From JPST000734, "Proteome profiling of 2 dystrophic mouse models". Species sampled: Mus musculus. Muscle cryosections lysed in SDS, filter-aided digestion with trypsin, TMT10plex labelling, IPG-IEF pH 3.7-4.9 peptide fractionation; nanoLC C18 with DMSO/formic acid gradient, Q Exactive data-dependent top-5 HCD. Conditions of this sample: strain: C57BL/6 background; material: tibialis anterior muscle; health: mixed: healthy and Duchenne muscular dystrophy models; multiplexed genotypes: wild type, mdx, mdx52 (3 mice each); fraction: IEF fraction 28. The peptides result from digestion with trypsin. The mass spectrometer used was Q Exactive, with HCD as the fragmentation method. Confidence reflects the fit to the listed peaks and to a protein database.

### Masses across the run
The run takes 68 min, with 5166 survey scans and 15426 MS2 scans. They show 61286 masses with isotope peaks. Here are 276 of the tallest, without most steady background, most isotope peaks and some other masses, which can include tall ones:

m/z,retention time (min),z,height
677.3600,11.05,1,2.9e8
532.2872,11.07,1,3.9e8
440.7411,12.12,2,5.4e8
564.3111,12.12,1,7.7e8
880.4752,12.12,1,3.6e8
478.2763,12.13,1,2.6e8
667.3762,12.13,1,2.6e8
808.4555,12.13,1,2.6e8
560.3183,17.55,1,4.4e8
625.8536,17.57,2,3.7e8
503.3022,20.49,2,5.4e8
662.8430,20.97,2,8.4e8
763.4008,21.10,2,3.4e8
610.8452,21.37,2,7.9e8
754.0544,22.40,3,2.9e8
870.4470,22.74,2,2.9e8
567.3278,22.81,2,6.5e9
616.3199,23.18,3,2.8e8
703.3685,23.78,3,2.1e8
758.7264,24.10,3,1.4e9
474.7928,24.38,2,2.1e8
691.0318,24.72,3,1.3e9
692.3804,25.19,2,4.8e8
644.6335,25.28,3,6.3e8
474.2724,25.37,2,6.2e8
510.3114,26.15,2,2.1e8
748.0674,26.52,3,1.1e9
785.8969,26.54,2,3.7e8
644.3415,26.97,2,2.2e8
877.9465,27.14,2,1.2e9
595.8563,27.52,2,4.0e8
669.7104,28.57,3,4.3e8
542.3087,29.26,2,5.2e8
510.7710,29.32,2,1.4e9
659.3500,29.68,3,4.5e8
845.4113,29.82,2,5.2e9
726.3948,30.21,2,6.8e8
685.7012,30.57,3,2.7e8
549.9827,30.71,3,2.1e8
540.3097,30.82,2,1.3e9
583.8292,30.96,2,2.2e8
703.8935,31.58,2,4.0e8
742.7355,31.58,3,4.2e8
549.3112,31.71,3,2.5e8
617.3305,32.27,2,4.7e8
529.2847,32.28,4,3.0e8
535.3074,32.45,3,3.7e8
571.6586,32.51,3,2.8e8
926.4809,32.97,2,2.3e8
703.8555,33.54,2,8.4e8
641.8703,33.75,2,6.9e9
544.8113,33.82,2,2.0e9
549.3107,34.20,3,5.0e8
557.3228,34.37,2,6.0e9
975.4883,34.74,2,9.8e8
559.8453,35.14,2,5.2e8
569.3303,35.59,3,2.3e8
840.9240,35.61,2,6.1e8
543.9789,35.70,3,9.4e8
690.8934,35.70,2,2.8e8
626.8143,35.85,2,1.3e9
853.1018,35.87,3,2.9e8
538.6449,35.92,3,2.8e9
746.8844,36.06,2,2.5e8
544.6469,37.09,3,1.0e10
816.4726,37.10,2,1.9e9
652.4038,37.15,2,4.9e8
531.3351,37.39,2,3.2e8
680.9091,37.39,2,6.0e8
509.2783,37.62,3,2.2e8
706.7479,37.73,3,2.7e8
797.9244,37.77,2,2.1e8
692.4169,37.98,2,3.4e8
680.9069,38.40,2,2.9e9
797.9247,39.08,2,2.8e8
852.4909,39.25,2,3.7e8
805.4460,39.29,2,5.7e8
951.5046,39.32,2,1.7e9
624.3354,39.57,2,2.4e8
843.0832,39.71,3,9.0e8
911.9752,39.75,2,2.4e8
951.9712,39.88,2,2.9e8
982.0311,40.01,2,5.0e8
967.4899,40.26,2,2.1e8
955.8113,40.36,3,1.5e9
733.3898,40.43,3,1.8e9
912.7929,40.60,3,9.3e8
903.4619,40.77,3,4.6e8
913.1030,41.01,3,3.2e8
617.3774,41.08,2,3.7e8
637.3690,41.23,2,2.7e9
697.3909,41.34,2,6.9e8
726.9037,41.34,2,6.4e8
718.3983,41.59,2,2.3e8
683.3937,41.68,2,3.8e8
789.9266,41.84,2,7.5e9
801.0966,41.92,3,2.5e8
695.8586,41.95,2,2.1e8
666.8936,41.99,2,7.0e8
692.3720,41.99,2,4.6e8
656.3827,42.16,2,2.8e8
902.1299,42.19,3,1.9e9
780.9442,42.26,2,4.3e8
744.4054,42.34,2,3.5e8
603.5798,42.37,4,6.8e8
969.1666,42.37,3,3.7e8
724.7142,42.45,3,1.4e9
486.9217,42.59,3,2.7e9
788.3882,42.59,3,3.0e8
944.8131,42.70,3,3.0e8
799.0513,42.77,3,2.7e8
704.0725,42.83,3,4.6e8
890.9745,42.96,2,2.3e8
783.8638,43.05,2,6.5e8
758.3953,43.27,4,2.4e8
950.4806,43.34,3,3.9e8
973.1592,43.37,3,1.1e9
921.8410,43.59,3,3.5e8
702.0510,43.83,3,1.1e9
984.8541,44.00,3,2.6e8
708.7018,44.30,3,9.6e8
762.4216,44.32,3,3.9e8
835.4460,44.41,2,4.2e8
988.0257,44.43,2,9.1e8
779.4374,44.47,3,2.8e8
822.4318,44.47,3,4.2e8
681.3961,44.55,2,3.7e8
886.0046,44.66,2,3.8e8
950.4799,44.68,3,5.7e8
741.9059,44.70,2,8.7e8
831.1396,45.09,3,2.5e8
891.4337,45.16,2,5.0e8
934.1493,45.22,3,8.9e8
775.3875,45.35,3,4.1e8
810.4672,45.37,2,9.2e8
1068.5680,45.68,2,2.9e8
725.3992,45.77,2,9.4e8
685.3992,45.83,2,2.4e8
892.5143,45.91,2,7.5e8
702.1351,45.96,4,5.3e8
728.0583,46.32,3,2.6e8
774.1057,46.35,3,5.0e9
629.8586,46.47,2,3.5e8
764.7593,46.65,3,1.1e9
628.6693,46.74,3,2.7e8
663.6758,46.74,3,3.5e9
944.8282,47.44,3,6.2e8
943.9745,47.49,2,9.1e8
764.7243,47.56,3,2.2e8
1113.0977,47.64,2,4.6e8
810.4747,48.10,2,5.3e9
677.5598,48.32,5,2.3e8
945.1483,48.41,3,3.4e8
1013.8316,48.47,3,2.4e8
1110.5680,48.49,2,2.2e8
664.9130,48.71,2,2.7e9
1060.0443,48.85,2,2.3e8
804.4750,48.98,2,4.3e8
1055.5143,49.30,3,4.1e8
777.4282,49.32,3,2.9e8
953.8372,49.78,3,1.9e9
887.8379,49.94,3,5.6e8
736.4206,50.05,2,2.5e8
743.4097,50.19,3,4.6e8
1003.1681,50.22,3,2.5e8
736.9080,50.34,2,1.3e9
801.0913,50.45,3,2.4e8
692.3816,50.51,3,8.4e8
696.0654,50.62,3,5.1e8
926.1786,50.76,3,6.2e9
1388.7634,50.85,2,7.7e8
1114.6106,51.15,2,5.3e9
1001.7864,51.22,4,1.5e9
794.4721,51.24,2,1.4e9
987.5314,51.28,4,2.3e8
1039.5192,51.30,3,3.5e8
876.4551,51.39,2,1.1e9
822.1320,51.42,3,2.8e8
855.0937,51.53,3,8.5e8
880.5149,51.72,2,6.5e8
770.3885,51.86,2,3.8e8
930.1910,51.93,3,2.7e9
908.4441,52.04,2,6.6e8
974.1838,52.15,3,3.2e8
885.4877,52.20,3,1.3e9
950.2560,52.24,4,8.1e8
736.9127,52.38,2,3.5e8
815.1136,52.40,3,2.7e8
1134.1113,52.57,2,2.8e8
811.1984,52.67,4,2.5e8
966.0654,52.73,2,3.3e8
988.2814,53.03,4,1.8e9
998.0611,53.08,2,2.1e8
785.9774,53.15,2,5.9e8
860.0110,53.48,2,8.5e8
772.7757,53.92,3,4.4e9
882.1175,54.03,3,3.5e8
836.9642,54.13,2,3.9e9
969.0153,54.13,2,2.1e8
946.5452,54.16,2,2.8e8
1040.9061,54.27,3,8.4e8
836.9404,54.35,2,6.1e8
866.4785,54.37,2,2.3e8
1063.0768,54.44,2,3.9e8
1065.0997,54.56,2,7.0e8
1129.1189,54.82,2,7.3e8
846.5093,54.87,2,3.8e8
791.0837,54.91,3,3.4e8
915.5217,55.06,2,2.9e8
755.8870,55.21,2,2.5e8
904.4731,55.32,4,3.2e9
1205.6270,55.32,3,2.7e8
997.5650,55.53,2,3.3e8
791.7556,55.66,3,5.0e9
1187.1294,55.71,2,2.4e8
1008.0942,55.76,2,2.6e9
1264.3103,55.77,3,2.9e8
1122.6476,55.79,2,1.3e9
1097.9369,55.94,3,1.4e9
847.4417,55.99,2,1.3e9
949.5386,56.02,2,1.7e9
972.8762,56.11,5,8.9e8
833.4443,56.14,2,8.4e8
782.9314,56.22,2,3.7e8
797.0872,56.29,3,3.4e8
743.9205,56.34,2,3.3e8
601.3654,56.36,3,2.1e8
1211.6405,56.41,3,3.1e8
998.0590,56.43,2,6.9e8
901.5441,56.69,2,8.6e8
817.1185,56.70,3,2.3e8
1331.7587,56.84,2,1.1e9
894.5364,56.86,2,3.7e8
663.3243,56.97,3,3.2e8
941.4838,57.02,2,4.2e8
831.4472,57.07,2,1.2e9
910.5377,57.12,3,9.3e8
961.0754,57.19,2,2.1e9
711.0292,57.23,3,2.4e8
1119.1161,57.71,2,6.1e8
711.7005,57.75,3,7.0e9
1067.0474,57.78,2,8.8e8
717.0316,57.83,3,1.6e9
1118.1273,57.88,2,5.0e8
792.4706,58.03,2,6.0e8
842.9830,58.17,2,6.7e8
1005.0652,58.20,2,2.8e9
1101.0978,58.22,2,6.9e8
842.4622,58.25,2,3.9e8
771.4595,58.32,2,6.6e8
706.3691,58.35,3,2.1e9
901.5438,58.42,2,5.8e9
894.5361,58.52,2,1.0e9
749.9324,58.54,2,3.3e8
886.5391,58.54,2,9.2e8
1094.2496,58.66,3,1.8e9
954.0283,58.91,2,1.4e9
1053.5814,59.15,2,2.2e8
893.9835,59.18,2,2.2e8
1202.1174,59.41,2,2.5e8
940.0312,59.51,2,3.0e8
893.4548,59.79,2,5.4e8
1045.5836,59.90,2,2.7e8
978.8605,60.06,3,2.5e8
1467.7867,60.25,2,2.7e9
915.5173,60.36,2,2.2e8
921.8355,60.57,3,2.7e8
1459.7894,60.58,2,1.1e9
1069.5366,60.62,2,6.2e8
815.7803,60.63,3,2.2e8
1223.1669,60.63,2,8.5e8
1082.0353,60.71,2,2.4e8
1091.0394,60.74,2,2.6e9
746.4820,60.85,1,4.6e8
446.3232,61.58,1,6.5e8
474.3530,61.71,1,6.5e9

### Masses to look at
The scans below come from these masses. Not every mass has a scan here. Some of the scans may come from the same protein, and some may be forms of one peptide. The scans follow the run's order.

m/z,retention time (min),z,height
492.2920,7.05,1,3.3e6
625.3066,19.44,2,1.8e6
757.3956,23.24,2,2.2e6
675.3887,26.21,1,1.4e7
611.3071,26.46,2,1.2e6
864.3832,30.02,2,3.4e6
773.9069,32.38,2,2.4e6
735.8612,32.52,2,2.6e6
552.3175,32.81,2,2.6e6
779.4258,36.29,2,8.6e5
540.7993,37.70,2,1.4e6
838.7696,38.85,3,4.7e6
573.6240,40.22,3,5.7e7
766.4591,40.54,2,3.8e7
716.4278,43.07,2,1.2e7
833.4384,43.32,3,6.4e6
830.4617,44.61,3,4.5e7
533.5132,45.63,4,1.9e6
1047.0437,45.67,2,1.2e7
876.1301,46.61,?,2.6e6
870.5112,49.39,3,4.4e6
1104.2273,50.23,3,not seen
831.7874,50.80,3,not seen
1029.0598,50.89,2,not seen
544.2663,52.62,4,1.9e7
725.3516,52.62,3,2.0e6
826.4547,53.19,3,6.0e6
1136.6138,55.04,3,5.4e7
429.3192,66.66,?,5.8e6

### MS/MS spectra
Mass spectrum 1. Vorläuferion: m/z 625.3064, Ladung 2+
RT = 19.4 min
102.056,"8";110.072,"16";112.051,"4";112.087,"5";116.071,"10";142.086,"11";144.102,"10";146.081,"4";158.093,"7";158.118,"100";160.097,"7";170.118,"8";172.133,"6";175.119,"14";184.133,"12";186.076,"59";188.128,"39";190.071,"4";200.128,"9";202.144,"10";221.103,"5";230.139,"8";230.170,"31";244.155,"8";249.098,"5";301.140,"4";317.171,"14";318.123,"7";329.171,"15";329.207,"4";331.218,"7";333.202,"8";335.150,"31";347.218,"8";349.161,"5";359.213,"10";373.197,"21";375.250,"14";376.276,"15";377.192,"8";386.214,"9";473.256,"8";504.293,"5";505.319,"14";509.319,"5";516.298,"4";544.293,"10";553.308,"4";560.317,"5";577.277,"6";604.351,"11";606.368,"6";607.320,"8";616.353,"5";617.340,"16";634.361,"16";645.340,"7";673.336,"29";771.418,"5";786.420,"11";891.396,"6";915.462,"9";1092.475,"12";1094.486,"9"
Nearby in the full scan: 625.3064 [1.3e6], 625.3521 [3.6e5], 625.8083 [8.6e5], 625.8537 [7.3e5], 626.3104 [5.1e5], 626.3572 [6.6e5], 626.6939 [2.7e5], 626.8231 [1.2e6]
Peptide call: [+229.1629]-ENAELEC[+57.0215]R
Certainty: firm, 99%
Not ruled out: n/a
From: Keratin, type I cuticular Ha4 (Krt34, Q9D646) (or a close relative), a common contaminant
Fragment ions: 102.06 E immonium | 112.09 R-17 immonium | 158.09 y1-17 | 175.12 y1 | 230.17 tag ion | 318.12 y2-17 | 331.22 a1 | 335.15 y2 | 359.21 b1 | 473.26 b2 | 516.30 a3 | 544.29 b3 | 577.28 y4 | 645.34 a4 | 673.34 b4 | 786.42 b5 | 891.40 y7 | 915.46 b6

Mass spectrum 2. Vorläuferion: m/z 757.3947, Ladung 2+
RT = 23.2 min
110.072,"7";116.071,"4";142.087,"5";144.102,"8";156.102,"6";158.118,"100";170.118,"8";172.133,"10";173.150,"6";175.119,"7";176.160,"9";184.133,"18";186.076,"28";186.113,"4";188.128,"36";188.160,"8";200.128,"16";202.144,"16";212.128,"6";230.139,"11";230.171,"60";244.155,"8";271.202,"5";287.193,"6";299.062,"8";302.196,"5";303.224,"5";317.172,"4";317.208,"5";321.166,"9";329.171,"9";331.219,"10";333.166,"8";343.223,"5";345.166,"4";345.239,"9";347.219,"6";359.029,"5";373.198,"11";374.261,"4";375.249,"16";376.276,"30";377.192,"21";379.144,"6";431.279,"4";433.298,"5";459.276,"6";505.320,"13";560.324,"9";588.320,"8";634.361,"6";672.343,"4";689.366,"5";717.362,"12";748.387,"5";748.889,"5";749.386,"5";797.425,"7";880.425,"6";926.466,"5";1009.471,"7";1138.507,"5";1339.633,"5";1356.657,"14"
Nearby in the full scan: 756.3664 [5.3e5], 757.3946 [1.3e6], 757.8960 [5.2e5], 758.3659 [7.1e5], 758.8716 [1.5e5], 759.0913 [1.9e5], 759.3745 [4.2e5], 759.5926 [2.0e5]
Peptide call: [+229.1629]-TQEEYEEK[+229.1629]
Certainty: firm, 99%
Not ruled out: n/a
From: Versican core protein (Vcan, Q62059)
Fragment ions: 230.17 tag ion | 303.22 a1 | 331.22 b1 | 376.28 y1 | 431.28 a2 | 459.28 b2 | 505.32 y2 | 560.32 a3 | 588.32 b3 | 634.36 y3 | 689.37 a4 | 717.36 b4 | 748.39 parent-18^2 | 748.89 parent-18^2 13C | 749.39 parent-18^2 13C2 | 797.43 y4 | 880.43 b5 | 926.47 y5 | 1009.47 b6 | 1138.51 b7

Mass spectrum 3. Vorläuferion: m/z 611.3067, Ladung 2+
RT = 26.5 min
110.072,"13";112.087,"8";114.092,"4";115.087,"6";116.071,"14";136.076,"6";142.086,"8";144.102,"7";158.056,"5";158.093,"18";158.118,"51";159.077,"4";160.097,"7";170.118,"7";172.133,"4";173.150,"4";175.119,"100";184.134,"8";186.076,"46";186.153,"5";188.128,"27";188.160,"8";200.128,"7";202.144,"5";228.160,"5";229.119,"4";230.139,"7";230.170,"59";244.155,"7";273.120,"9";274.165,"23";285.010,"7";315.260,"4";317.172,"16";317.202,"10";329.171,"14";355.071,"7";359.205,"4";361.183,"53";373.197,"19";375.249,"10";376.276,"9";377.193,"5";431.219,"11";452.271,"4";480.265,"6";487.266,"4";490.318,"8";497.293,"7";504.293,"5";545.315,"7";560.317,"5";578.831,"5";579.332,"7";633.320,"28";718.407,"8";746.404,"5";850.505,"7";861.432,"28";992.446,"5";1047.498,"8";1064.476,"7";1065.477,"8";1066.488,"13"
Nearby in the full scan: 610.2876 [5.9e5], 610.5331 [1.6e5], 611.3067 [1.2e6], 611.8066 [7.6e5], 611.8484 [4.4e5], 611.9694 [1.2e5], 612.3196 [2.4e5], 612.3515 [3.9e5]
Peptide call: [+229.1629]-SYH[+15.9949]IDADR
Certainty: good, 90%
Not ruled out: n/a
From: AMP deaminase 1 (Ampd1, Q3V1D3)
Fragment ions: 110.07 H immonium | 112.09 R-17 immonium | 136.08 Y immonium | 158.09 y1-17 | 175.12 y1 | 230.17 tag ion | 273.12 y2-17 | 317.20 b1 | 361.18 y3 | 431.22 b5^2 | 452.27 a2 | 480.27 b2 | 633.32 b3 | 718.41 a4 | 746.40 b4 | 861.43 b5 | 1047.50 b7

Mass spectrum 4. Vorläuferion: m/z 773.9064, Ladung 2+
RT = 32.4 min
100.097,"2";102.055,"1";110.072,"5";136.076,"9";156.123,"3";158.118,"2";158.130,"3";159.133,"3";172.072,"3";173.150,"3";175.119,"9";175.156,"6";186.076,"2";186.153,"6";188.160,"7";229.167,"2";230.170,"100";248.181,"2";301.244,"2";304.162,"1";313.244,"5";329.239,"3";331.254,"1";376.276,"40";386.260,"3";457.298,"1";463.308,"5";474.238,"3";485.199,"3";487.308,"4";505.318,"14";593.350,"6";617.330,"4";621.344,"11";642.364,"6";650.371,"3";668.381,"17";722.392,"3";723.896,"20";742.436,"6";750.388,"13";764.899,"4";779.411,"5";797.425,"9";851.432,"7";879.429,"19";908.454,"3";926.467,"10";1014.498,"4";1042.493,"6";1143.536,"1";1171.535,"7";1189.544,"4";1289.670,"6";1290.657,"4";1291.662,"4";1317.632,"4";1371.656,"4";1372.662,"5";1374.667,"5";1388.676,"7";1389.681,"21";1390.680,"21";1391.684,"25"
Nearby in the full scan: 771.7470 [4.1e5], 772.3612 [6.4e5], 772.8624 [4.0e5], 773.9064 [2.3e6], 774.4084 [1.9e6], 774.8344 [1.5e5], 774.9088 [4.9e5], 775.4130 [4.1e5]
Peptide call: [+229.1629]-YK[+100.0160]EEYEK[+229.1629]
Certainty: good, 90%
Not ruled out: n/a
From: Nebulin-related-anchoring protein (Nrap, Q80XB4)
Fragment ions: 102.06 E immonium | 136.08 Y immonium | 230.17 tag ion | 376.28 y1 | 487.31 y2-18 | 505.32 y2 | 593.35 a2 | 621.34 b2 | 650.37 y3-18 | 668.38 y3 | 722.39 a3 | 750.39 b3 | 764.90 parent-18^2 | 779.41 y4-18 | 797.43 y4 | 851.43 a4 | 879.43 b4 | 908.45 y5-18 | 926.47 y5 | 1014.50 a5 | 1042.49 b5 | 1143.54 a6 | 1171.54 b6

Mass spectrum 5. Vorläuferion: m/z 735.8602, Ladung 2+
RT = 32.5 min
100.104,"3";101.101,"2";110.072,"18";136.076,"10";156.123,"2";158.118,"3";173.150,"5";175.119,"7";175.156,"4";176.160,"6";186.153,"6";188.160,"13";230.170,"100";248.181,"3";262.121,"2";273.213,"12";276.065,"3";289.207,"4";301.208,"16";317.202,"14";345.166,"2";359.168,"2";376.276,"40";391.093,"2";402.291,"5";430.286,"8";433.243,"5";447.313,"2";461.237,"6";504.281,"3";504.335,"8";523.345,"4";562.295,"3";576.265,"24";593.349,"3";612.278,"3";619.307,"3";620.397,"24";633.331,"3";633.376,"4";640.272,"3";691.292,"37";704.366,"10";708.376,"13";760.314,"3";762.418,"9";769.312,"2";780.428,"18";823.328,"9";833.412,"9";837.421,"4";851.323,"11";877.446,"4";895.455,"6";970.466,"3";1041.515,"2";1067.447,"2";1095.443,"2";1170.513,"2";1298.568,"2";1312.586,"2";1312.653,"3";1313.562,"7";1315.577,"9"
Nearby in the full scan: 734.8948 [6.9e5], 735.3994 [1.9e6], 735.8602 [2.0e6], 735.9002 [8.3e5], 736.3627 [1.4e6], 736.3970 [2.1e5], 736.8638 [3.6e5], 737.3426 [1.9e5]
Peptide call: [+229.1629]-AC[+57.0215]DDC[+57.0215]PFK[+229.1629]
Certainty: firm, 99%
Not ruled out: n/a
From: Integrin beta-4 (Itgb4, A2A863)
Fragment ions: 230.17 tag ion | 273.21 a1 | 301.21 b1 | 376.28 y1 | 391.09 int. C[+57.0215]DD | 433.24 a2 | 461.24 b2 | 523.35 y2 | 576.27 b3 | 620.40 y3 | 691.29 b4 | 762.42 y4-18 | 780.43 y4 | 823.33 a5 | 851.32 b5 | 877.45 y5-18 | 895.46 y5 | 1067.45 a7 | 1095.44 b7 | 1170.51 y7

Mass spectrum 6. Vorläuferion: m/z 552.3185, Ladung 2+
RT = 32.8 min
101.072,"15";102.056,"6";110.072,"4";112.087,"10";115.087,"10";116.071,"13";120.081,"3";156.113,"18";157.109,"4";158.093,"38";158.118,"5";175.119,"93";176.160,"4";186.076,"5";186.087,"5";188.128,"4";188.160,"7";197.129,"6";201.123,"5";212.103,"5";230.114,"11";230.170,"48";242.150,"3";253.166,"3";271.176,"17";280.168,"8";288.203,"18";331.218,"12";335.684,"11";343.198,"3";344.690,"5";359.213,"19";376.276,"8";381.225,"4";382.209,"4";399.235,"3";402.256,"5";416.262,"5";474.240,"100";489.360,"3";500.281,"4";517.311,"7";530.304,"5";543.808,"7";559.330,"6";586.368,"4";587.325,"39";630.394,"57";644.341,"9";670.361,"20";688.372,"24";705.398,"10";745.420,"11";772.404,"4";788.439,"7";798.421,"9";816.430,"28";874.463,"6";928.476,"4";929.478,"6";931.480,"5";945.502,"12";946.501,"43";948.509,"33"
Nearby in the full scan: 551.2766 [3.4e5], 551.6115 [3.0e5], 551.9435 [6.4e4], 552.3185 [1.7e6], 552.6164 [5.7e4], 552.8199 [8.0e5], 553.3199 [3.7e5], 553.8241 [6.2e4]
Peptide call: [+229.1629]-EDITQLR
Certainty: firm, 99%
Not ruled out: n/a
From: Caspase-8 (Casp8, O89110)
Fragment ions: 101.07 Q immonium | 102.06 E immonium | 112.09 R-17 immonium | 157.11 y1-18 | 158.09 y1-17 | 175.12 y1 | 212.10 int. TQ-18 | 230.11 int. TQ | 230.17 tag ion | 242.15 int. QL | 271.18 y2-17 | 288.20 y2 | 331.22 a1 | 343.20 int. ITQ | 359.21 b1 | 399.24 y3-17 | 416.26 y3 | 474.24 b2 | 500.28 y4-17 | 517.31 y4 | 543.81 parent-17^2 | 559.33 a3 | 587.33 b3 | 630.39 y5 | 670.36 b4-18 | 688.37 b4 | 745.42 y6 | 788.44 a5 | 798.42 b5-18 | 816.43 b5

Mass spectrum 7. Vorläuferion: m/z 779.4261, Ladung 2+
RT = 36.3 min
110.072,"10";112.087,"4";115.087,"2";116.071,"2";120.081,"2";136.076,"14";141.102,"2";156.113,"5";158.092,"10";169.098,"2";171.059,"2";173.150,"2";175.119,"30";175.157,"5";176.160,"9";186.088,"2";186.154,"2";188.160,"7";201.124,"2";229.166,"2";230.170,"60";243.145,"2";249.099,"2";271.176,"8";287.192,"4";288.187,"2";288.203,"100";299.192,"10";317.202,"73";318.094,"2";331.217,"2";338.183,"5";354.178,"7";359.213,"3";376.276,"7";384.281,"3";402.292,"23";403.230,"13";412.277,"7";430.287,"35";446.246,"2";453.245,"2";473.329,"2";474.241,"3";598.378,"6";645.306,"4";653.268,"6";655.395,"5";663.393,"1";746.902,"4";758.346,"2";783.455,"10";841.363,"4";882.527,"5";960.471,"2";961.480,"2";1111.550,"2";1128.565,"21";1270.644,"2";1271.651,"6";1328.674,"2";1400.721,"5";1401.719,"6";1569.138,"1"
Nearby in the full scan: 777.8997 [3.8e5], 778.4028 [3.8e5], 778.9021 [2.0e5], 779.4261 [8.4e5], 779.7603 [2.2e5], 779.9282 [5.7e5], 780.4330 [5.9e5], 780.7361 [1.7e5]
Peptide call: [+229.1629]-SIPAGQVASDDLR
Certainty: firm, 99%
Not ruled out: n/a
From: Nischarin (Nisch, Q80TM9)
Fragment ions: 112.09 R-17 immonium | 141.10 int. PA-28 | 158.09 y1-17 | 169.10 int. PA | 175.12 y1 | 186.09 int. GQ | 230.17 tag ion | 271.18 y2-17 | 288.20 y2 | 317.20 b1 | 318.09 int. SDD | 354.18 int. PAGQ | 402.29 a2 | 403.23 y3 | 412.28 b2-18 | 430.29 b2 | 453.25 int. PAGQV | 598.38 b4 | 655.40 b5 | 783.46 b6 | 882.53 b7 | 960.47 y9 | 1111.55 y11-17 | 1128.57 y11 | 1270.64 b11

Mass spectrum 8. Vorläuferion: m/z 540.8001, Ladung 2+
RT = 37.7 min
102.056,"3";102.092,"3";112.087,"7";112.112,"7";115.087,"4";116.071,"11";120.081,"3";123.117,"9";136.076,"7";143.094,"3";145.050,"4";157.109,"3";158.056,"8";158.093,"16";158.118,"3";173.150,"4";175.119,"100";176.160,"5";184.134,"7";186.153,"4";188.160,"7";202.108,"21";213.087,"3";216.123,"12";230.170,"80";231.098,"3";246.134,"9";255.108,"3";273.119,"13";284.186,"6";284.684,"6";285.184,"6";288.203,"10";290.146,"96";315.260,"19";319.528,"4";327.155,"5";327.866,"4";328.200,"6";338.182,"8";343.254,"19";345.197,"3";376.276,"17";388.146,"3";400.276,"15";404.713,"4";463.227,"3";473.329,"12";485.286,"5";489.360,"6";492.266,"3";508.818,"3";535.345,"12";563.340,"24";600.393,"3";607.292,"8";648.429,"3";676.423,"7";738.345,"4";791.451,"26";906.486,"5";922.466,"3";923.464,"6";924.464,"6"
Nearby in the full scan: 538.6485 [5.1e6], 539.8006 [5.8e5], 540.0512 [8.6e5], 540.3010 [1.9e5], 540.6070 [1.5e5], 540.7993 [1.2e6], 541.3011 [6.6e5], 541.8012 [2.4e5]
Peptide call: [+229.1629]-IGYLN[+0.9840]DR
Certainty: firm, 99%
Not ruled out: n/a
From: Cytosolic 5'-nucleotidase 3A (Nt5c3a, Q9D020)
Fragment ions: 112.09 R-17 immonium | 136.08 Y immonium | 157.11 y1-18 | 158.09 y1-17 | 175.12 y1 | 230.17 tag ion | 273.12 y2-17 | 290.15 y2 | 315.26 a1 | 343.25 b1 | 388.15 y3-17 | 400.28 b2 | 535.35 a3 | 563.34 b3 | 648.43 a4 | 676.42 b4 | 738.35 y6 | 791.45 b5 | 906.49 b6

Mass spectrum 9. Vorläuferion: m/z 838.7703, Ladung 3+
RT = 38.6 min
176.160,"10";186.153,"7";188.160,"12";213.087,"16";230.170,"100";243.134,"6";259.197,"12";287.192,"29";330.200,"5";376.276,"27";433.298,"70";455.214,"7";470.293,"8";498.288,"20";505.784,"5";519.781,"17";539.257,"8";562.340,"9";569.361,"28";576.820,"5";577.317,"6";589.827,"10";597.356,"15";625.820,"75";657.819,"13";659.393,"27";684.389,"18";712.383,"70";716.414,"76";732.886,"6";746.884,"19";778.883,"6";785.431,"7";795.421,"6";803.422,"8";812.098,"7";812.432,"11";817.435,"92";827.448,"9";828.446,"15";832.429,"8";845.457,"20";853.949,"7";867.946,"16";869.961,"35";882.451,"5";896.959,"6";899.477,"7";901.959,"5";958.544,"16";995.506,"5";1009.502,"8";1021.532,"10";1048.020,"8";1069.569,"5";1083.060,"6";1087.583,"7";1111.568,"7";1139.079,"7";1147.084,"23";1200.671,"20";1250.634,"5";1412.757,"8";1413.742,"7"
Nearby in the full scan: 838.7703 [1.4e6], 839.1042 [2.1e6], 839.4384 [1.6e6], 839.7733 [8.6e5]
Peptide call: [+229.1629]-GPNVDM[+15.9949]SRPDIEIEGPEGK[+229.1629]
Certainty: firm, 99%
Not ruled out: n/a
From: AHNAK nucleoprotein (Ahnak, E9Q616)
Fragment ions: 213.09 int. PD | 230.17 tag ion | 243.13 int. IE | 259.20 a1 | 287.19 b1 | 330.20 y4^2 | 376.28 y1 | 433.30 y2 | 455.21 int. PDIE | 470.29 a3 | 498.29 b3 | 562.34 y3 | 569.36 a4 | 597.36 b4 | 657.82 b10^2 | 659.39 y4 | 684.39 a5 | 712.38 b5 | 716.41 y5 | 778.88 b12^2 | 795.42 b6-64 | 817.44 parent-64^3 | 827.45 y6-18 | 828.45 y13^2 | 845.46 y6 | 869.96 y14-64^2 | 882.45 b7-64 | 901.96 y14^2 | 958.54 y7 | 1069.57 y8-18 | 1087.58 y8 | 1200.67 y9 | 1250.63 b10-64 | 1412.76 y11

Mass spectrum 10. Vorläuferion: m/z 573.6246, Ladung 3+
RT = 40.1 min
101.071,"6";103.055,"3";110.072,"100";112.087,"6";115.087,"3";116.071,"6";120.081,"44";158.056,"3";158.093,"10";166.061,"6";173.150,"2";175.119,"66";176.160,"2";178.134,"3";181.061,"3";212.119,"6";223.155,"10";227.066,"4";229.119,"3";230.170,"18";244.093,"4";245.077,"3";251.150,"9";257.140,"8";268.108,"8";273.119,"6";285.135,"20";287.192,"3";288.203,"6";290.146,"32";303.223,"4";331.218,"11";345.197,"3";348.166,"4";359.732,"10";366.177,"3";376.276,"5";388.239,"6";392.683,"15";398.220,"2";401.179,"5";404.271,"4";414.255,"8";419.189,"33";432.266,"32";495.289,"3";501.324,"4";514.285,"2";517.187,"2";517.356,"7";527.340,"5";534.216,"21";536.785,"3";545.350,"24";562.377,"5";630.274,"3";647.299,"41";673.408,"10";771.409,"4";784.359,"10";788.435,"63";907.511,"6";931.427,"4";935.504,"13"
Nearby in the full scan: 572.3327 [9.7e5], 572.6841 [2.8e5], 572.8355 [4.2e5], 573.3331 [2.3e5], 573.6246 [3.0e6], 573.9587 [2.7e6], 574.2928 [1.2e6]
Peptide call: [+229.1629]-TTLQDFHLDEDR
Certainty: firm, 99%
Not ruled out: n/a
From: Pigment epithelium-derived factor (Serpinf1, P97298)
Fragment ions: 101.07 Q immonium | 110.07 H immonium | 112.09 R-17 immonium | 120.08 F immonium | 158.09 y1-17 | 175.12 y1 | 223.16 int. HL-28 | 227.07 int. DE-18 | 229.12 int. LD | 230.17 tag ion | 244.09 int. QD | 245.08 int. DE | 251.15 int. HL | 257.14 int. FH-28 | 273.12 y2-17 | 285.14 int. FH | 290.15 y2 | 303.22 a1 | 331.22 b1 | 366.18 int. HLD | 392.68 y6^2 | 398.22 int. FHL | 401.18 y3-18 | 404.27 a2 | 414.26 b2-18 | 419.19 y3 | 432.27 b2 | 517.19 y4-17 | 517.36 a3 | 527.34 b3-18 | 534.22 y4 | 536.79 b7^2 | 545.35 b3 | 630.27 y5-17 | 647.30 y5 | 673.41 b4 | 771.41 b5-17 | 784.36 y6 | 788.44 b5 | 907.51 a6 | 931.43 y7 | 935.50 b6

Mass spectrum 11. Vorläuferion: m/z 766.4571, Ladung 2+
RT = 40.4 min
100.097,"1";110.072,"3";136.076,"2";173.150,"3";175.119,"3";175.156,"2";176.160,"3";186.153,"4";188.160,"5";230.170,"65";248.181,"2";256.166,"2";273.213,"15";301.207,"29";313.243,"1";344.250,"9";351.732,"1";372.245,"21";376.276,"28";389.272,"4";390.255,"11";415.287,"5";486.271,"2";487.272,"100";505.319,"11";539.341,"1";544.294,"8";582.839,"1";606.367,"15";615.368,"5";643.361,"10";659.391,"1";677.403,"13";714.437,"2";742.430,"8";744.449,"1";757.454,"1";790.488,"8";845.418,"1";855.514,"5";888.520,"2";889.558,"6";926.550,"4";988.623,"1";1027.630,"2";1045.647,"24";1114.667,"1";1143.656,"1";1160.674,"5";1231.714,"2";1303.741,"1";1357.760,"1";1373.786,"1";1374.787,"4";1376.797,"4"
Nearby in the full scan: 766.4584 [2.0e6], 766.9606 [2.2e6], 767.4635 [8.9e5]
Peptide call: [+229.1629]-AAN[+0.9840]GVVLATEK[+229.1629]
Certainty: firm, 99%
Not ruled out: n/a
From: Proteasome subunit alpha type-2 (Psma2, P49722)
Fragment ions: 230.17 tag ion | 256.17 int. GVV | 273.21 a1 | 301.21 b1 | 344.25 a2 | 372.25 b2 | 376.28 y1 | 487.27 b3 | 505.32 y2 | 544.29 b4 | 606.37 y3 | 615.37 a5 | 643.36 b5 | 659.39 y4-18 | 677.40 y4 | 714.44 a6 | 742.43 b6 | 757.45 parent-18^2 | 790.49 y5 | 855.51 b7 | 889.56 y6 | 926.55 b8 | 988.62 y7 | 1027.63 y8-18 | 1045.65 y8 | 1143.66 y9-17 | 1160.67 y9 | 1231.71 y10

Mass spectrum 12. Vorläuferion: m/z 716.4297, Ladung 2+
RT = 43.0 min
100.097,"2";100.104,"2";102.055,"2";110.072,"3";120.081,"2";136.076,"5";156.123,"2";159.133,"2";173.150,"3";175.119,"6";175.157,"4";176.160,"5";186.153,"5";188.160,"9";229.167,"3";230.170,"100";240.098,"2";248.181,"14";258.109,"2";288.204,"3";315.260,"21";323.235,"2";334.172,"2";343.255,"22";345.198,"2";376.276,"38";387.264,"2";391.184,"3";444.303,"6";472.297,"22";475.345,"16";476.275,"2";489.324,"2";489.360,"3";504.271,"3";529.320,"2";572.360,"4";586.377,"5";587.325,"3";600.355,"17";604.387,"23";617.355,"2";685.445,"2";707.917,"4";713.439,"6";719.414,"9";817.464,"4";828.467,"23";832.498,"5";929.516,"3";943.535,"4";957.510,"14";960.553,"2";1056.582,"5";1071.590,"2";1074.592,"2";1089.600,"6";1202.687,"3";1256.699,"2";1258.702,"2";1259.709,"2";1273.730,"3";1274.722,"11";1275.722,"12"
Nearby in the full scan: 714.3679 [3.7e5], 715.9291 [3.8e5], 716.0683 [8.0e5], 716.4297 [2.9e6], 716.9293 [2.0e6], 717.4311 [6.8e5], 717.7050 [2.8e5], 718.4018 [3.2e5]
Peptide call: [+229.1629]-IEQLDEVK[+229.1629]
Certainty: firm, 99%
Not ruled out: n/a
From: Nischarin (Nisch, Q80TM9)
Fragment ions: 102.06 E immonium | 230.17 tag ion | 240.10 int. EQ-18 | 258.11 int. EQ | 315.26 a1 | 343.26 b1 | 376.28 y1 | 444.30 a2 | 472.30 b2 | 475.35 y2 | 572.36 a3 | 586.38 y3-18 | 600.36 b3 | 604.39 y3 | 685.45 a4 | 707.92 parent-17^2 | 713.44 b4 | 719.41 y4 | 828.47 b5 | 832.50 y5 | 929.52 a6 | 943.54 y6-17 | 957.51 b6 | 960.55 y6 | 1056.58 b7 | 1071.59 y7-18 | 1089.60 y7

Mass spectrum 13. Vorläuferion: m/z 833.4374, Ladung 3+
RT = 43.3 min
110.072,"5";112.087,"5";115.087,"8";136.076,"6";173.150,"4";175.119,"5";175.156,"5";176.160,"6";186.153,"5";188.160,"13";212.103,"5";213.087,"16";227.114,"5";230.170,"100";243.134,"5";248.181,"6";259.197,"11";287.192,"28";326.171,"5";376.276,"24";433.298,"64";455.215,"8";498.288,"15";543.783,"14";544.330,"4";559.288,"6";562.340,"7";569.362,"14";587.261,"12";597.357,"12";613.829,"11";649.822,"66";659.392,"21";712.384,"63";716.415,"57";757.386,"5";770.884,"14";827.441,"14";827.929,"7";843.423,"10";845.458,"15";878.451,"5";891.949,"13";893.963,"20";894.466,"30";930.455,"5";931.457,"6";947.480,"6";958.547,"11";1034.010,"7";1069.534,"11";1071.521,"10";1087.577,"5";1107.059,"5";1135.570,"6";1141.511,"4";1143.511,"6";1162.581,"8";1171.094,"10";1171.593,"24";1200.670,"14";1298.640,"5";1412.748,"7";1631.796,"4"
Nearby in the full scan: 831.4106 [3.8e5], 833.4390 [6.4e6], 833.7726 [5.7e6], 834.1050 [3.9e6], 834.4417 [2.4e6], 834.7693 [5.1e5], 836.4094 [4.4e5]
Compared with scan 9, the neutral mass is about 16.00 Da lighter. The peaks in common include that scan's y3, y4, y5, y6, y7, y8, y9 and y11. Moved by the same mass, divided by the ion's charge: that scan's b10^2 to 649.82, b12^2 to 770.88, y14^2 to 893.96.
Peptide call: [+229.1629]-GPNVDMSRPDIEIEGPEGK[+229.1629]
Certainty: firm, 99%
Not ruled out: n/a
From: AHNAK nucleoprotein (Ahnak, E9Q616)
Fragment ions: 112.09 R-17 immonium | 212.10 int. PN | 213.09 int. PD | 230.17 tag ion | 243.13 int. IE | 259.20 a1 | 287.19 b1 | 326.17 int. PDI | 376.28 y1 | 433.30 y2 | 455.22 int. PDIE | 498.29 b3 | 543.78 b8^2 | 544.33 y3-18 | 562.34 y3 | 569.36 a4 | 597.36 b4 | 649.82 b10^2 | 659.39 y4 | 712.38 b5 | 716.42 y5 | 770.88 b12^2 | 843.42 b6 | 845.46 y6 | 891.95 b14^2 | 893.96 y14^2 | 894.47 y14^2 13C | 930.46 b7 | 931.46 b7 13C | 958.55 y7 | 1069.53 b8-17 | 1087.58 y8 | 1200.67 y9 | 1298.64 b10 | 1412.75 y11

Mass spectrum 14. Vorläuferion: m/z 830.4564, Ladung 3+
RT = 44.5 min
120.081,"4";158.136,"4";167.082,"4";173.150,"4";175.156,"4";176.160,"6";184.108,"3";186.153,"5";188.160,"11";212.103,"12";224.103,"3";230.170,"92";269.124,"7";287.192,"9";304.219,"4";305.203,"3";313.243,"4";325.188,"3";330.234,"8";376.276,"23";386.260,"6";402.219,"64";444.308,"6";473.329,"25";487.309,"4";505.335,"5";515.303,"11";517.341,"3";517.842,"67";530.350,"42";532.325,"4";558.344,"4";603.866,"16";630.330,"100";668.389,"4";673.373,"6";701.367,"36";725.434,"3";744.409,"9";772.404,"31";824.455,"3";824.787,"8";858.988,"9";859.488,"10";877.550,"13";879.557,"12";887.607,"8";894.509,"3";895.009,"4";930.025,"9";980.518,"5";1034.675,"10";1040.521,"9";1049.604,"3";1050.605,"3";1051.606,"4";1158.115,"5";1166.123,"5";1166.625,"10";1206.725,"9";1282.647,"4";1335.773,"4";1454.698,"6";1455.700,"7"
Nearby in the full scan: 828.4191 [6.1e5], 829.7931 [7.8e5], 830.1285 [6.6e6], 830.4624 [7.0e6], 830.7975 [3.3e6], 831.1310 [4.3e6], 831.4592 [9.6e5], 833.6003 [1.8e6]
Peptide call: [+229.1629]-GDLDAAGPNLEGDFK[+229.1629]GPK[+229.1629] picked at isotope +1
Certainty: good, 90%
Not ruled out: n/a
From: AHNAK nucleoprotein (Ahnak, E9Q616)
Fragment ions: 120.08 F immonium | 184.11 int. PN-28 | 212.10 int. PN | 230.17 tag ion | 269.12 int. GPN | 287.19 b1 | 325.19 int. PNL | 376.28 y1 | 402.22 b2 | 444.31 y4^2 | 473.33 y2 | 487.31 a3 | 505.34 int. FK[+229.1629] | 515.30 b3 | 517.84 y5^2 | 530.35 y3 | 603.87 y7^2 | 630.33 b4 | 668.39 y8^2 | 673.37 a5 | 701.37 b5 | 744.41 a6 | 772.40 b6 | 824.46 parent-17^3 | 824.79 parent-17^3 13C | 858.99 y12^2 | 859.49 y12^2 13C | 887.61 y4 | 894.51 y13^2 | 895.01 y13^2 13C | 930.03 y14^2 | 1034.68 y5 | 1040.52 b9 | 1206.73 y7 | 1282.65 b11 | 1335.77 y8 | 1454.70 b13 | 1455.70 b13 13C

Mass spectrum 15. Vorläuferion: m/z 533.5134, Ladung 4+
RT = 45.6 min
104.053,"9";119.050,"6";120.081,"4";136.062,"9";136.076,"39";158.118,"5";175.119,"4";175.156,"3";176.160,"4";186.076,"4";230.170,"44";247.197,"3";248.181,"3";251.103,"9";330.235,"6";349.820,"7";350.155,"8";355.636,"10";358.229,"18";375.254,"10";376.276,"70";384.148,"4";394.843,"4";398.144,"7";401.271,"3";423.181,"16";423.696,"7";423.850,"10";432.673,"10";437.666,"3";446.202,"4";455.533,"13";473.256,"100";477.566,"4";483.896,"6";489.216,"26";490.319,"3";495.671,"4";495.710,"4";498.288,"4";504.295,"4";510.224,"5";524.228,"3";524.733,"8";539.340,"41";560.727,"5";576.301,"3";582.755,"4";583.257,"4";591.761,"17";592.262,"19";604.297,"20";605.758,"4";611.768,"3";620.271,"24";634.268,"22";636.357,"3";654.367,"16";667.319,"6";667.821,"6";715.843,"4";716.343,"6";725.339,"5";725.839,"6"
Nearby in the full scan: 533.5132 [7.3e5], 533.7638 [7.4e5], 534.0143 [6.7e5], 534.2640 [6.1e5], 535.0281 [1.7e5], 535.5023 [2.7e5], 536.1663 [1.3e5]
Peptide call: [+229.1629]-QDMPPPGGYGPIDYK[+229.1629] + a calcium ion in place of two protons (+37.947 Da) (site open)
Certainty: good, 90%
Not ruled out: n/a
From: NADH dehydrogenase [ubiquinone] 1 alpha subcomplex subunit 13 (Ndufa13, Q9ERS2)
Fragment ions: 104.05 M immonium | 136.08 Y immonium | 230.17 tag ion | 330.24 a1 | 358.23 b1 | 376.28 y1 | 473.26 b2 | 539.34 y2 | 576.30 a3 | 604.30 b3 | 667.32 y10^2 | 667.82 y10^2 13C | 715.84 y11^2 | 716.34 y11^2 13C

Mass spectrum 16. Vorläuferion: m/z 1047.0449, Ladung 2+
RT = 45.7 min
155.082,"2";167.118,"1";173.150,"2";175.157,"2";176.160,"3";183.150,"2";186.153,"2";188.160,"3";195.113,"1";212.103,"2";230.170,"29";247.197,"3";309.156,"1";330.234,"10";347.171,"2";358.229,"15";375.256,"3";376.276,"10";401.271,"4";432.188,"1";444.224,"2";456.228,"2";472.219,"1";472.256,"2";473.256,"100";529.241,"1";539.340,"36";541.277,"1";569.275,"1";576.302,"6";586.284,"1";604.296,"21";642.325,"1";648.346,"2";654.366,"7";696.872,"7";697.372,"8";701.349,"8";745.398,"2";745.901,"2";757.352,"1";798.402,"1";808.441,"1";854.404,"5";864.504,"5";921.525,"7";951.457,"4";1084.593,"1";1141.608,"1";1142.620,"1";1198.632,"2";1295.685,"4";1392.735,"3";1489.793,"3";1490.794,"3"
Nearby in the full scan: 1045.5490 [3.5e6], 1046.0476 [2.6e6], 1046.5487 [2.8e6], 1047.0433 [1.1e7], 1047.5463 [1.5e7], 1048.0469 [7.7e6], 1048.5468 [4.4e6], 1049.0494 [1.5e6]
Against scan 15, this peptide measures about 37.95 Da lighter. Shared peaks include scan 15's b1, b2, b3, y1 and y2. Shifted by that mass, divided by the ion's charge: scan 15's y10^2 to 648.35, y11^2 to 696.87.
Peptide call: [+229.1629]-QDMPPPGGYGPIDYK[+229.1629]
Certainty: firm, 99%
Not ruled out: n/a
From: NADH dehydrogenase [ubiquinone] 1 alpha subcomplex subunit 13 (Ndufa13, Q9ERS2)
Fragment ions: 155.08 int. PG | 167.12 int. PP-28 | 195.11 int. PP | 212.10 int. PGG | 230.17 tag ion | 309.16 int. PPGG | 330.23 a1 | 358.23 b1 | 376.28 y1 | 432.19 int. PGGYG | 456.23 b2-17 | 472.22 int. PPGGY | 473.26 b2 | 529.24 int. PPGGYG | 539.34 y2 | 569.28 int. PPPGGY | 576.30 a3 | 586.28 b3-18 | 604.30 b3 | 648.35 y10^2 | 654.37 y3 | 696.87 y11^2 | 697.37 y11^2 13C | 701.35 b4 | 745.40 y12^2 | 745.90 y12^2 13C | 798.40 b5 | 864.50 y5 | 921.53 y6 | 1084.59 y7 | 1141.61 y8 | 1142.62 y8 13C | 1198.63 y9 | 1295.69 y10 | 1392.74 y11 | 1489.79 y12 | 1490.79 y12 13C

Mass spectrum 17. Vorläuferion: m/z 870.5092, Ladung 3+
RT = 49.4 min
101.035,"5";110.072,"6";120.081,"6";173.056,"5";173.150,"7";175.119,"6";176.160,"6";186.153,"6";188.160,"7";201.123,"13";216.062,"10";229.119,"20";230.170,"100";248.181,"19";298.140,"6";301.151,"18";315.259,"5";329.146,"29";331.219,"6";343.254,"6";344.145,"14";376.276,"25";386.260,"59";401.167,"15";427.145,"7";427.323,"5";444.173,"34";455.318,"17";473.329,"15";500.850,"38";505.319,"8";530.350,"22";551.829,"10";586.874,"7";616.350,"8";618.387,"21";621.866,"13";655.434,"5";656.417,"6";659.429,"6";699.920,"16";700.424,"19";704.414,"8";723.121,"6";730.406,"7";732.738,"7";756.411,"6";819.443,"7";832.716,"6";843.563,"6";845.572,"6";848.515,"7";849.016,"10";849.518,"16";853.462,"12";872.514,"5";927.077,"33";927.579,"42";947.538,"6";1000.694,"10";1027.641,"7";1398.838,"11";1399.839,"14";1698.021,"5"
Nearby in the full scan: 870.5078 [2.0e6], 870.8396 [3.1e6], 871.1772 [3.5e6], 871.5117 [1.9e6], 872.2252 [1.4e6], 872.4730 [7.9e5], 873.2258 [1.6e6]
Peptide call: [+229.1629]-DLDISIPK[+100.0160]PEGDLK[+229.1629]GPK[+229.1629]
Certainty: tentative, 40%
Not ruled out: n/a
From: AHNAK nucleoprotein (Ahnak, E9Q616), if the peptide is right
Fragment ions: 230.17 tag ion | 376.28 y1 | 455.32 y2-18 | 473.33 y2 | 500.85 y5^2 | 530.35 y3 | 586.87 y7^2 | 699.92 y9^2 | 700.42 y9^2 13C | 1000.69 y5 | 1398.84 y9 | 1399.84 y9 13C

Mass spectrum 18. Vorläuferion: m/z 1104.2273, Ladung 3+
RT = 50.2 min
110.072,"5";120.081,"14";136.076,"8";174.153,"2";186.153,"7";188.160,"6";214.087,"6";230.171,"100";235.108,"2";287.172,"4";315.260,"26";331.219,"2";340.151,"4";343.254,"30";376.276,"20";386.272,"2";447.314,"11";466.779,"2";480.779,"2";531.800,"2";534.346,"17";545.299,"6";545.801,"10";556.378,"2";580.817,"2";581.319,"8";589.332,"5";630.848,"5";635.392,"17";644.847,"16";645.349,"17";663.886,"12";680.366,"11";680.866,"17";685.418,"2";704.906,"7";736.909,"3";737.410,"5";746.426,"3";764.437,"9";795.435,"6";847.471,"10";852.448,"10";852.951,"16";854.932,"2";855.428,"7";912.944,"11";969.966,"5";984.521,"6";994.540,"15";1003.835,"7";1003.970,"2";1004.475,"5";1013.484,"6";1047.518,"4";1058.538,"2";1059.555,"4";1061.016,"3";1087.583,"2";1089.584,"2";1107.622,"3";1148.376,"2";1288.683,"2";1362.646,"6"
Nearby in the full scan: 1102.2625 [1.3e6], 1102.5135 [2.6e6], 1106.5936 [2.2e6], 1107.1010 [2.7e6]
Peptide call: [+229.1629]-RAVEFQEAQAYADDNSLLFM[+15.9949]ETSAK[+229.1629] picked at isotope +2
Certainty: good, 90%
Not ruled out: [+229.1629]-RAVEFQEAQAYADDN[+0.9840]SLLFM[+15.9949]ETSAK[+229.1629] picked at isotope +1, speculative, 10%
From: Ras-related protein Rab-5C (Rab5c, P35278)
Fragment ions (best match): 120.08 F immonium | 136.08 Y immonium | 230.17 tag ion | 376.28 y1 | 386.27 b1 | 447.31 y2 | 480.78 b6^2 | 534.35 y3 | 545.30 b7^2 | 545.80 b7^2 13C | 556.38 b3 | 580.82 b8^2 | 581.32 b8^2 13C | 635.39 y4 | 644.85 b9^2 | 645.35 b9^2 13C | 680.37 b10^2 | 680.87 b10^2 13C | 685.42 b4 | 746.43 y5-18 | 764.44 y5 | 847.47 y6-64 | 854.93 b13^2 | 855.43 b13^2 13C | 994.54 y7-64 | 1003.97 b16-18^2 | 1004.48 b16-17^2 | 1058.54 y7 | 1061.02 b17-17^2 | 1089.58 b7 | 1107.62 y8-64 | 1288.68 b9

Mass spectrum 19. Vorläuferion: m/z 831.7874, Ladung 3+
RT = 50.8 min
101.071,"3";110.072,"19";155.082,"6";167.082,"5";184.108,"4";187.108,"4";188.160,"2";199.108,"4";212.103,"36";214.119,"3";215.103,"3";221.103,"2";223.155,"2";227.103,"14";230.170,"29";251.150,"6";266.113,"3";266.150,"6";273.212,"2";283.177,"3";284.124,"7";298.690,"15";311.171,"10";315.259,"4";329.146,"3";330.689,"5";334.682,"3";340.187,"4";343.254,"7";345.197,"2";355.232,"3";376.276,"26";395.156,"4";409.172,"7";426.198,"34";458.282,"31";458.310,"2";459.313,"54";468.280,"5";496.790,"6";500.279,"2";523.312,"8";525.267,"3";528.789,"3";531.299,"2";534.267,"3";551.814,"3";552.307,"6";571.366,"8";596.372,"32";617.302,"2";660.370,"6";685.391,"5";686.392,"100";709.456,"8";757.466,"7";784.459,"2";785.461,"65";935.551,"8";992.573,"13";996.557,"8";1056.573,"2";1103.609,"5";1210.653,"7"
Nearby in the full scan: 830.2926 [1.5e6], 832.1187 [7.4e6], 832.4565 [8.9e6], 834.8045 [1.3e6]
Peptide call: [+229.1629]-LDIDVPNVDVQGPELHM[+15.9949]K[+229.1629]
Certainty: firm, 99%
Not ruled out: n/a
From: AHNAK nucleoprotein (Ahnak, E9Q616)
Fragment ions: 101.07 Q immonium | 110.07 H immonium | 155.08 int. GP | 184.11 int. PN-28 | 187.11 int. DV-28 | 199.11 int. PE-28 | 212.10 int. PN | 214.12 int. NV | 215.10 int. DV | 223.16 int. LH-28 | 227.10 int. PE | 230.17 tag ion | 251.15 int. LH | 266.11 int. GPE-18 | 284.12 int. GPE | 298.69 y3-64^2 | 311.17 int. VPN | 315.26 a1 | 329.15 int. NVD | 330.69 y3^2 | 340.19 int. PEL | 343.25 b1 | 376.28 y1 | 426.20 int. DVPN | 458.28 b2 | 459.31 y2-64 | 468.28 y6-64^2 | 496.79 y7-64^2 | 500.28 y6^2 | 523.31 y2 | 525.27 int. PNVDV | 528.79 y7^2 | 571.37 b3 | 596.37 y3-64 | 660.37 y3 | 686.39 b4 | 709.46 y4-64 | 757.47 a5 | 785.46 b5 | 935.55 y6-64 | 992.57 y7-64 | 996.56 b7 | 1056.57 y7 | 1210.65 b9

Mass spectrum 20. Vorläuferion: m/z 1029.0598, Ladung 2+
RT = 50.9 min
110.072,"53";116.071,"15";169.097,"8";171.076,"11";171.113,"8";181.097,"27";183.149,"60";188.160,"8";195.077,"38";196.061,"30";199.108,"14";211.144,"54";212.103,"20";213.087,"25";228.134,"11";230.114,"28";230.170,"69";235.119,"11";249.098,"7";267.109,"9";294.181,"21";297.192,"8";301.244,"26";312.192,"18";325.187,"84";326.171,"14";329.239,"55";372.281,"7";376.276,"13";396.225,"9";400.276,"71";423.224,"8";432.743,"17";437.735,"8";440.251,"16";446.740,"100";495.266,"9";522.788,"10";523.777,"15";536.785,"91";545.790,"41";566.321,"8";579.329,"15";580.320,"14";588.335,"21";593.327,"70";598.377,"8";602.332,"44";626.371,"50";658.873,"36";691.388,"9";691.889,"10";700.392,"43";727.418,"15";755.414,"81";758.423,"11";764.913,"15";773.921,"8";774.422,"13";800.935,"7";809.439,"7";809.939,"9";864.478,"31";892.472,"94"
Peptide call: [+229.1629]-VAPEEHPTLLTEAPLNP
Certainty: firm, 99%
Not ruled out: n/a
From: Actin, alpha skeletal muscle (Acta1, P68134) (or a close relative)
Fragment ions: 110.07 H immonium | 116.07 y1 | 169.10 int. AP | 171.11 int. PT-28 | 181.10 int. PT-18 | 183.15 int. PL-28 | 199.11 int. PT | 211.14 int. PL | 212.10 y2-18 | 213.09 y2-17 | 228.13 int. LN | 230.11 y2 | 230.17 tag ion | 235.12 int. HP | 249.10 int. EH-18 | 267.11 int. EH | 294.18 int. PTL-18 | 301.24 a1 | 312.19 int. PTL | 325.19 y3-18 | 326.17 y3-17 | 329.24 b1 | 372.28 a2 | 396.23 int. APLN | 400.28 b2 | 423.22 y4-17 | 440.25 y4 | 536.79 b8-18^2 | 545.79 b8^2 | 593.33 b9-18^2 | 598.38 a4 | 602.33 b9^2 | 626.37 b4 | 658.87 b10^2 | 700.39 b11-18^2 | 727.42 a5 | 755.41 b5 | 764.91 b12-18^2 | 773.92 b12^2 | 774.42 b12^2 13C | 809.44 b13^2 | 809.94 b13^2 13C | 864.48 a6 | 892.47 b6

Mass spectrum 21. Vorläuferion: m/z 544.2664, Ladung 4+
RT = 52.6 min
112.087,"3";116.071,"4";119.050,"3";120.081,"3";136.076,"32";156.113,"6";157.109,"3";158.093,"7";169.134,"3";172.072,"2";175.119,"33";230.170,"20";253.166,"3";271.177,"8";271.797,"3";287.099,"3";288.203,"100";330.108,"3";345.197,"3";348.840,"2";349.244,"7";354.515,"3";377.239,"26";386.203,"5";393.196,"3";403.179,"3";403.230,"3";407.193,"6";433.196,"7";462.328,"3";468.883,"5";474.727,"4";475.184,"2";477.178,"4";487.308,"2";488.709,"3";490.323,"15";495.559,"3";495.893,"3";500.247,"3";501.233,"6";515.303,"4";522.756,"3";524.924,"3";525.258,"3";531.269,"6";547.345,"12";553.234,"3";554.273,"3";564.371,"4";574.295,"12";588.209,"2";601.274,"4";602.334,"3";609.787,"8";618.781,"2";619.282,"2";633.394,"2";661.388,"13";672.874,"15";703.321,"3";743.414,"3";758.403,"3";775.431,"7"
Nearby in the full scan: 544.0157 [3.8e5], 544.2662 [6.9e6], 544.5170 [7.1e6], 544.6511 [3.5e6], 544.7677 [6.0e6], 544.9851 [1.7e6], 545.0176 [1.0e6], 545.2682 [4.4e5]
Peptide call: [+229.1629]-FLGNNYLEEGPVGNDIR with a calcium ion in place of two protons (+37.947 Da) (unlocalised)
Certainty: good, 90%
Not ruled out: n/a
From: AMP deaminase 1 (Ampd1, Q3V1D3)
Fragment ions: 112.09 R-17 immonium | 120.08 F immonium | 136.08 Y immonium | 157.11 y1-18 | 158.09 y1-17 | 172.07 int. GN | 175.12 y1 | 230.17 tag ion | 271.18 y2-17 | 287.10 int. GND | 288.20 y2 | 349.24 a1 | 377.24 b1 | 386.20 y3-17 | 403.23 y3 | 462.33 a2 | 488.71 y9-18^2 | 490.32 b2 | 500.25 y4-17 | 547.35 b3 | 553.23 y10-18^2 | 574.30 y5 | 618.78 y11^2 | 619.28 y11^2 13C | 633.39 a4 | 661.39 b4 | 758.40 b5-17 | 775.43 b5

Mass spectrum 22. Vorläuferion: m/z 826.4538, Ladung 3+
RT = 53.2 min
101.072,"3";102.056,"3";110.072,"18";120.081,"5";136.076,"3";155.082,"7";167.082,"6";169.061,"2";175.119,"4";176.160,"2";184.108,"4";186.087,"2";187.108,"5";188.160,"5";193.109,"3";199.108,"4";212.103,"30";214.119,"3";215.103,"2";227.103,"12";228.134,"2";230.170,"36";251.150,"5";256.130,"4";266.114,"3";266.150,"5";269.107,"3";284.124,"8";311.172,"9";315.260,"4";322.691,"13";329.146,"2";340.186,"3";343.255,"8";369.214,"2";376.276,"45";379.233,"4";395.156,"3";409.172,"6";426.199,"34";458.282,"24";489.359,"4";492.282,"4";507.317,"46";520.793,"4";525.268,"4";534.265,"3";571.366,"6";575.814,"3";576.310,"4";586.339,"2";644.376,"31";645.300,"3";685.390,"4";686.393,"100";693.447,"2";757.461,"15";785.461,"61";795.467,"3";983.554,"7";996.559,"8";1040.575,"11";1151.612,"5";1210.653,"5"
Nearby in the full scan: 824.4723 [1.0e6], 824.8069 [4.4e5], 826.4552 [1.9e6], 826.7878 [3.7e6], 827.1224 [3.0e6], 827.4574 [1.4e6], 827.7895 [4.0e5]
Compared with scan 19, this peptide measures about 16.00 Da lighter. The peaks in common include that scan's b1, b2, b3, b4, b5, b7, b9 and y1. Shifted by that mass, divided by the ion's charge: that scan's y2 to 507.32, y3 to 644.38, y3^2 to 322.69, y6^2 to 492.28, y7 to 1040.58.
Peptide call: [+229.1629]-LDIDVPNVDVQGPELHMK[+229.1629]
Certainty: firm, 99%
Not ruled out: n/a
From: AHNAK nucleoprotein (Ahnak, E9Q616)
Fragment ions: 101.07 Q immonium | 102.06 E immonium | 110.07 H immonium | 155.08 int. GP | 184.11 int. PN-28 | 186.09 int. QG | 187.11 int. DV-28 | 199.11 int. PE-28 | 212.10 int. PN | 214.12 int. NV | 215.10 int. DV | 227.10 int. PE | 228.13 int. VQ | 230.17 tag ion | 251.15 int. LH | 266.11 int. GPE-18 | 269.11 int. HM | 284.12 int. GPE | 311.17 int. VPN | 315.26 a1 | 322.69 y3^2 | 329.15 int. NVD | 340.19 int. PEL | 343.26 b1 | 376.28 y1 | 379.23 y4^2 | 426.20 int. DVPN | 458.28 b2 | 492.28 y6^2 | 507.32 y2 | 520.79 y7^2 | 525.27 int. PNVDV | 571.37 b3 | 575.81 y8-18^2 | 576.31 y8-17^2 | 644.38 y3 | 686.39 b4 | 757.46 y4 | 785.46 b5 | 983.55 y6 | 996.56 b7 | 1040.58 y7 | 1151.61 y8-17 | 1210.65 b9

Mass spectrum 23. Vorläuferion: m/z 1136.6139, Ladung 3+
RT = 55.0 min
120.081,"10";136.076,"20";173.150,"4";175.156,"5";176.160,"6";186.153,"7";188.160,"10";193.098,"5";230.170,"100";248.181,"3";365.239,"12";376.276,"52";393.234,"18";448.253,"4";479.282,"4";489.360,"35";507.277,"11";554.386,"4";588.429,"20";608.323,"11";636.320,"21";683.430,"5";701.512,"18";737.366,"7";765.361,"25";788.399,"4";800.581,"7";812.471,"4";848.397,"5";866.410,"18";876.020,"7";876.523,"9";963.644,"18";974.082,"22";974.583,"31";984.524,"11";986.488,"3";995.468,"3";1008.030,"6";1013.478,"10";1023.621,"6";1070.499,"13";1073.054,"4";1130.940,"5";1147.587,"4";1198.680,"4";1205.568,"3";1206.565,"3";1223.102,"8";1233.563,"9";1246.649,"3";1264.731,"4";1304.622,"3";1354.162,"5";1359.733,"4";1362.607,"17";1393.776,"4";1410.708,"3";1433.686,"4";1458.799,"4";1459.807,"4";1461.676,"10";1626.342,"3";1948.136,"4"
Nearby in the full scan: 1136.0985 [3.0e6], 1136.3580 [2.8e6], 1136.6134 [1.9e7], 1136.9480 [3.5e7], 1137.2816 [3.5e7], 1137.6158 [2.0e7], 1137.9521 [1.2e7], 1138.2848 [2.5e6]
Peptide call: [+229.1629]-YNEETFGYEVPVK[+229.1629]EEGDYVLVLK[+229.1629]
Certainty: firm, 99%
Not ruled out: n/a
From: Malectin (Mlec, Q6ZQI3)
Fragment ions: 120.08 F immonium | 136.08 Y immonium | 230.17 tag ion | 365.24 a1 | 376.28 y1 | 393.23 b1 | 479.28 a2 | 489.36 y2 | 507.28 b2 | 554.39 int. PVK[+229.1629] | 588.43 y3 | 608.32 a3 | 636.32 b3 | 683.43 int. PVK[+229.1629]E | 701.51 y4 | 737.37 a4 | 765.36 b4 | 800.58 y5 | 812.47 int. PVK[+229.1629]EE | 848.40 b5-18 | 866.41 b5 | 876.02 y11^2 | 876.52 y11^2 13C | 963.64 y6 | 974.08 y13^2 | 974.58 y13^2 13C | 995.47 b6-18 | 1008.03 b13^2 | 1013.48 b6 | 1023.62 y14^2 | 1070.50 b7 | 1130.94 parent-17^3 | 1205.57 a8 | 1206.57 a8 13C | 1223.10 b17^2 | 1233.56 b8 | 1264.73 y9 | 1304.62 b18^2 | 1354.16 b19^2 | 1362.61 b9 | 1393.78 y10 | 1410.71 b20^2 | 1433.69 a10 | 1461.68 b10

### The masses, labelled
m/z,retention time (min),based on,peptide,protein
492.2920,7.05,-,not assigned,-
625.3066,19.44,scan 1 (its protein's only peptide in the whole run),[+229.1629]-ENAELEC[+57.0215]R,"Krt34 (or a close relative), a contaminant (rests on one peptide)"
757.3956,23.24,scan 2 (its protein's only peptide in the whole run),[+229.1629]-TQEEYEEK[+229.1629],Vcan (rests on one peptide)
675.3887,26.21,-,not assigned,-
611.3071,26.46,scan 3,[+229.1629]-SYH[+15.9949]IDADR,Ampd1
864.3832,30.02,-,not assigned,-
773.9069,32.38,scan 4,[+229.1629]-YK[+100.0160]EEYEK[+229.1629],Nrap
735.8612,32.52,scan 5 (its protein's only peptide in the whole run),[+229.1629]-AC[+57.0215]DDC[+57.0215]PFK[+229.1629],Itgb4 (rests on one peptide)
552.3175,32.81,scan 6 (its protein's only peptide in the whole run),[+229.1629]-EDITQLR,Casp8 (rests on one peptide)
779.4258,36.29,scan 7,[+229.1629]-SIPAGQVASDDLR,Nisch
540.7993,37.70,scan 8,[+229.1629]-IGYLN[+0.9840]DR,Nt5c3a
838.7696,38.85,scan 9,[+229.1629]-GPNVDM[+15.9949]SRPDIEIEGPEGK[+229.1629],Ahnak
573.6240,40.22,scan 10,[+229.1629]-TTLQDFHLDEDR,Serpinf1
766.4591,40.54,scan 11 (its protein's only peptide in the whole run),[+229.1629]-AAN[+0.9840]GVVLATEK[+229.1629],Psma2 (rests on one peptide)
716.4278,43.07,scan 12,[+229.1629]-IEQLDEVK[+229.1629],Nisch
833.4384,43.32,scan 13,[+229.1629]-GPNVDMSRPDIEIEGPEGK[+229.1629],Ahnak
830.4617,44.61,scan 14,[+229.1629]-GDLDAAGPNLEGDFK[+229.1629]GPK[+229.1629] picked at isotope +1,Ahnak
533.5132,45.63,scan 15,[+229.1629]-QDMPPPGGYGPIDYK[+229.1629] + a calcium ion in place of two protons (+37.947 Da) (site open),Ndufa13
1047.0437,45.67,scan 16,[+229.1629]-QDMPPPGGYGPIDYK[+229.1629],Ndufa13
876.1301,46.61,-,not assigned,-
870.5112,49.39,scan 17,[+229.1629]-DLDISIPK[+100.0160]PEGDLK[+229.1629]GPK[+229.1629] (only a guess),"Ahnak, if the peptide is right"
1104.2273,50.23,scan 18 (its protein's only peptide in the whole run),[+229.1629]-RAVEFQEAQAYADDNSLLFM[+15.9949]ETSAK[+229.1629] picked at isotope +2,Rab5c (rests on one peptide)
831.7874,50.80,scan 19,[+229.1629]-LDIDVPNVDVQGPELHM[+15.9949]K[+229.1629],Ahnak
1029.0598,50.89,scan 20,[+229.1629]-VAPEEHPTLLTEAPLNP,Acta1 (or a close relative)
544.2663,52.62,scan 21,"[+229.1629]-FLGNNYLEEGPVGNDIR plus a calcium ion in place of two protons (+37.947 Da), site not determined",Ampd1
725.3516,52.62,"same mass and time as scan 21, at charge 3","[+229.1629]-FLGNNYLEEGPVGNDIR plus a calcium ion in place of two protons (+37.947 Da), site not determined",Ampd1
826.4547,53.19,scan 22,[+229.1629]-LDIDVPNVDVQGPELHMK[+229.1629],Ahnak
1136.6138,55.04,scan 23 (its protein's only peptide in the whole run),[+229.1629]-YNEETFGYEVPVK[+229.1629]EEGDYVLVLK[+229.1629],Mlec (rests on one peptide)
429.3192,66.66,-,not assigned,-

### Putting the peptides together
- Scans 3 and 21: 2 peptides of AMP deaminase 1 (Ampd1, Q3V1D3). These scans cover residues 320-327 and 698-714 of its 745 residues.
- Scans 7 and 12: 2 peptides of Nischarin (Nisch, Q80TM9). These scans cover residues 391-398 and 548-560 of its 1593 residues.
- Scans 9, 13, 14, 19 and 22: 3 peptides of AHNAK nucleoprotein (Ahnak, E9Q616). These scans cover residues 858-875, 2401-2419 and 3159-3176 of its 5656 residues. Scan 17 may belong here too.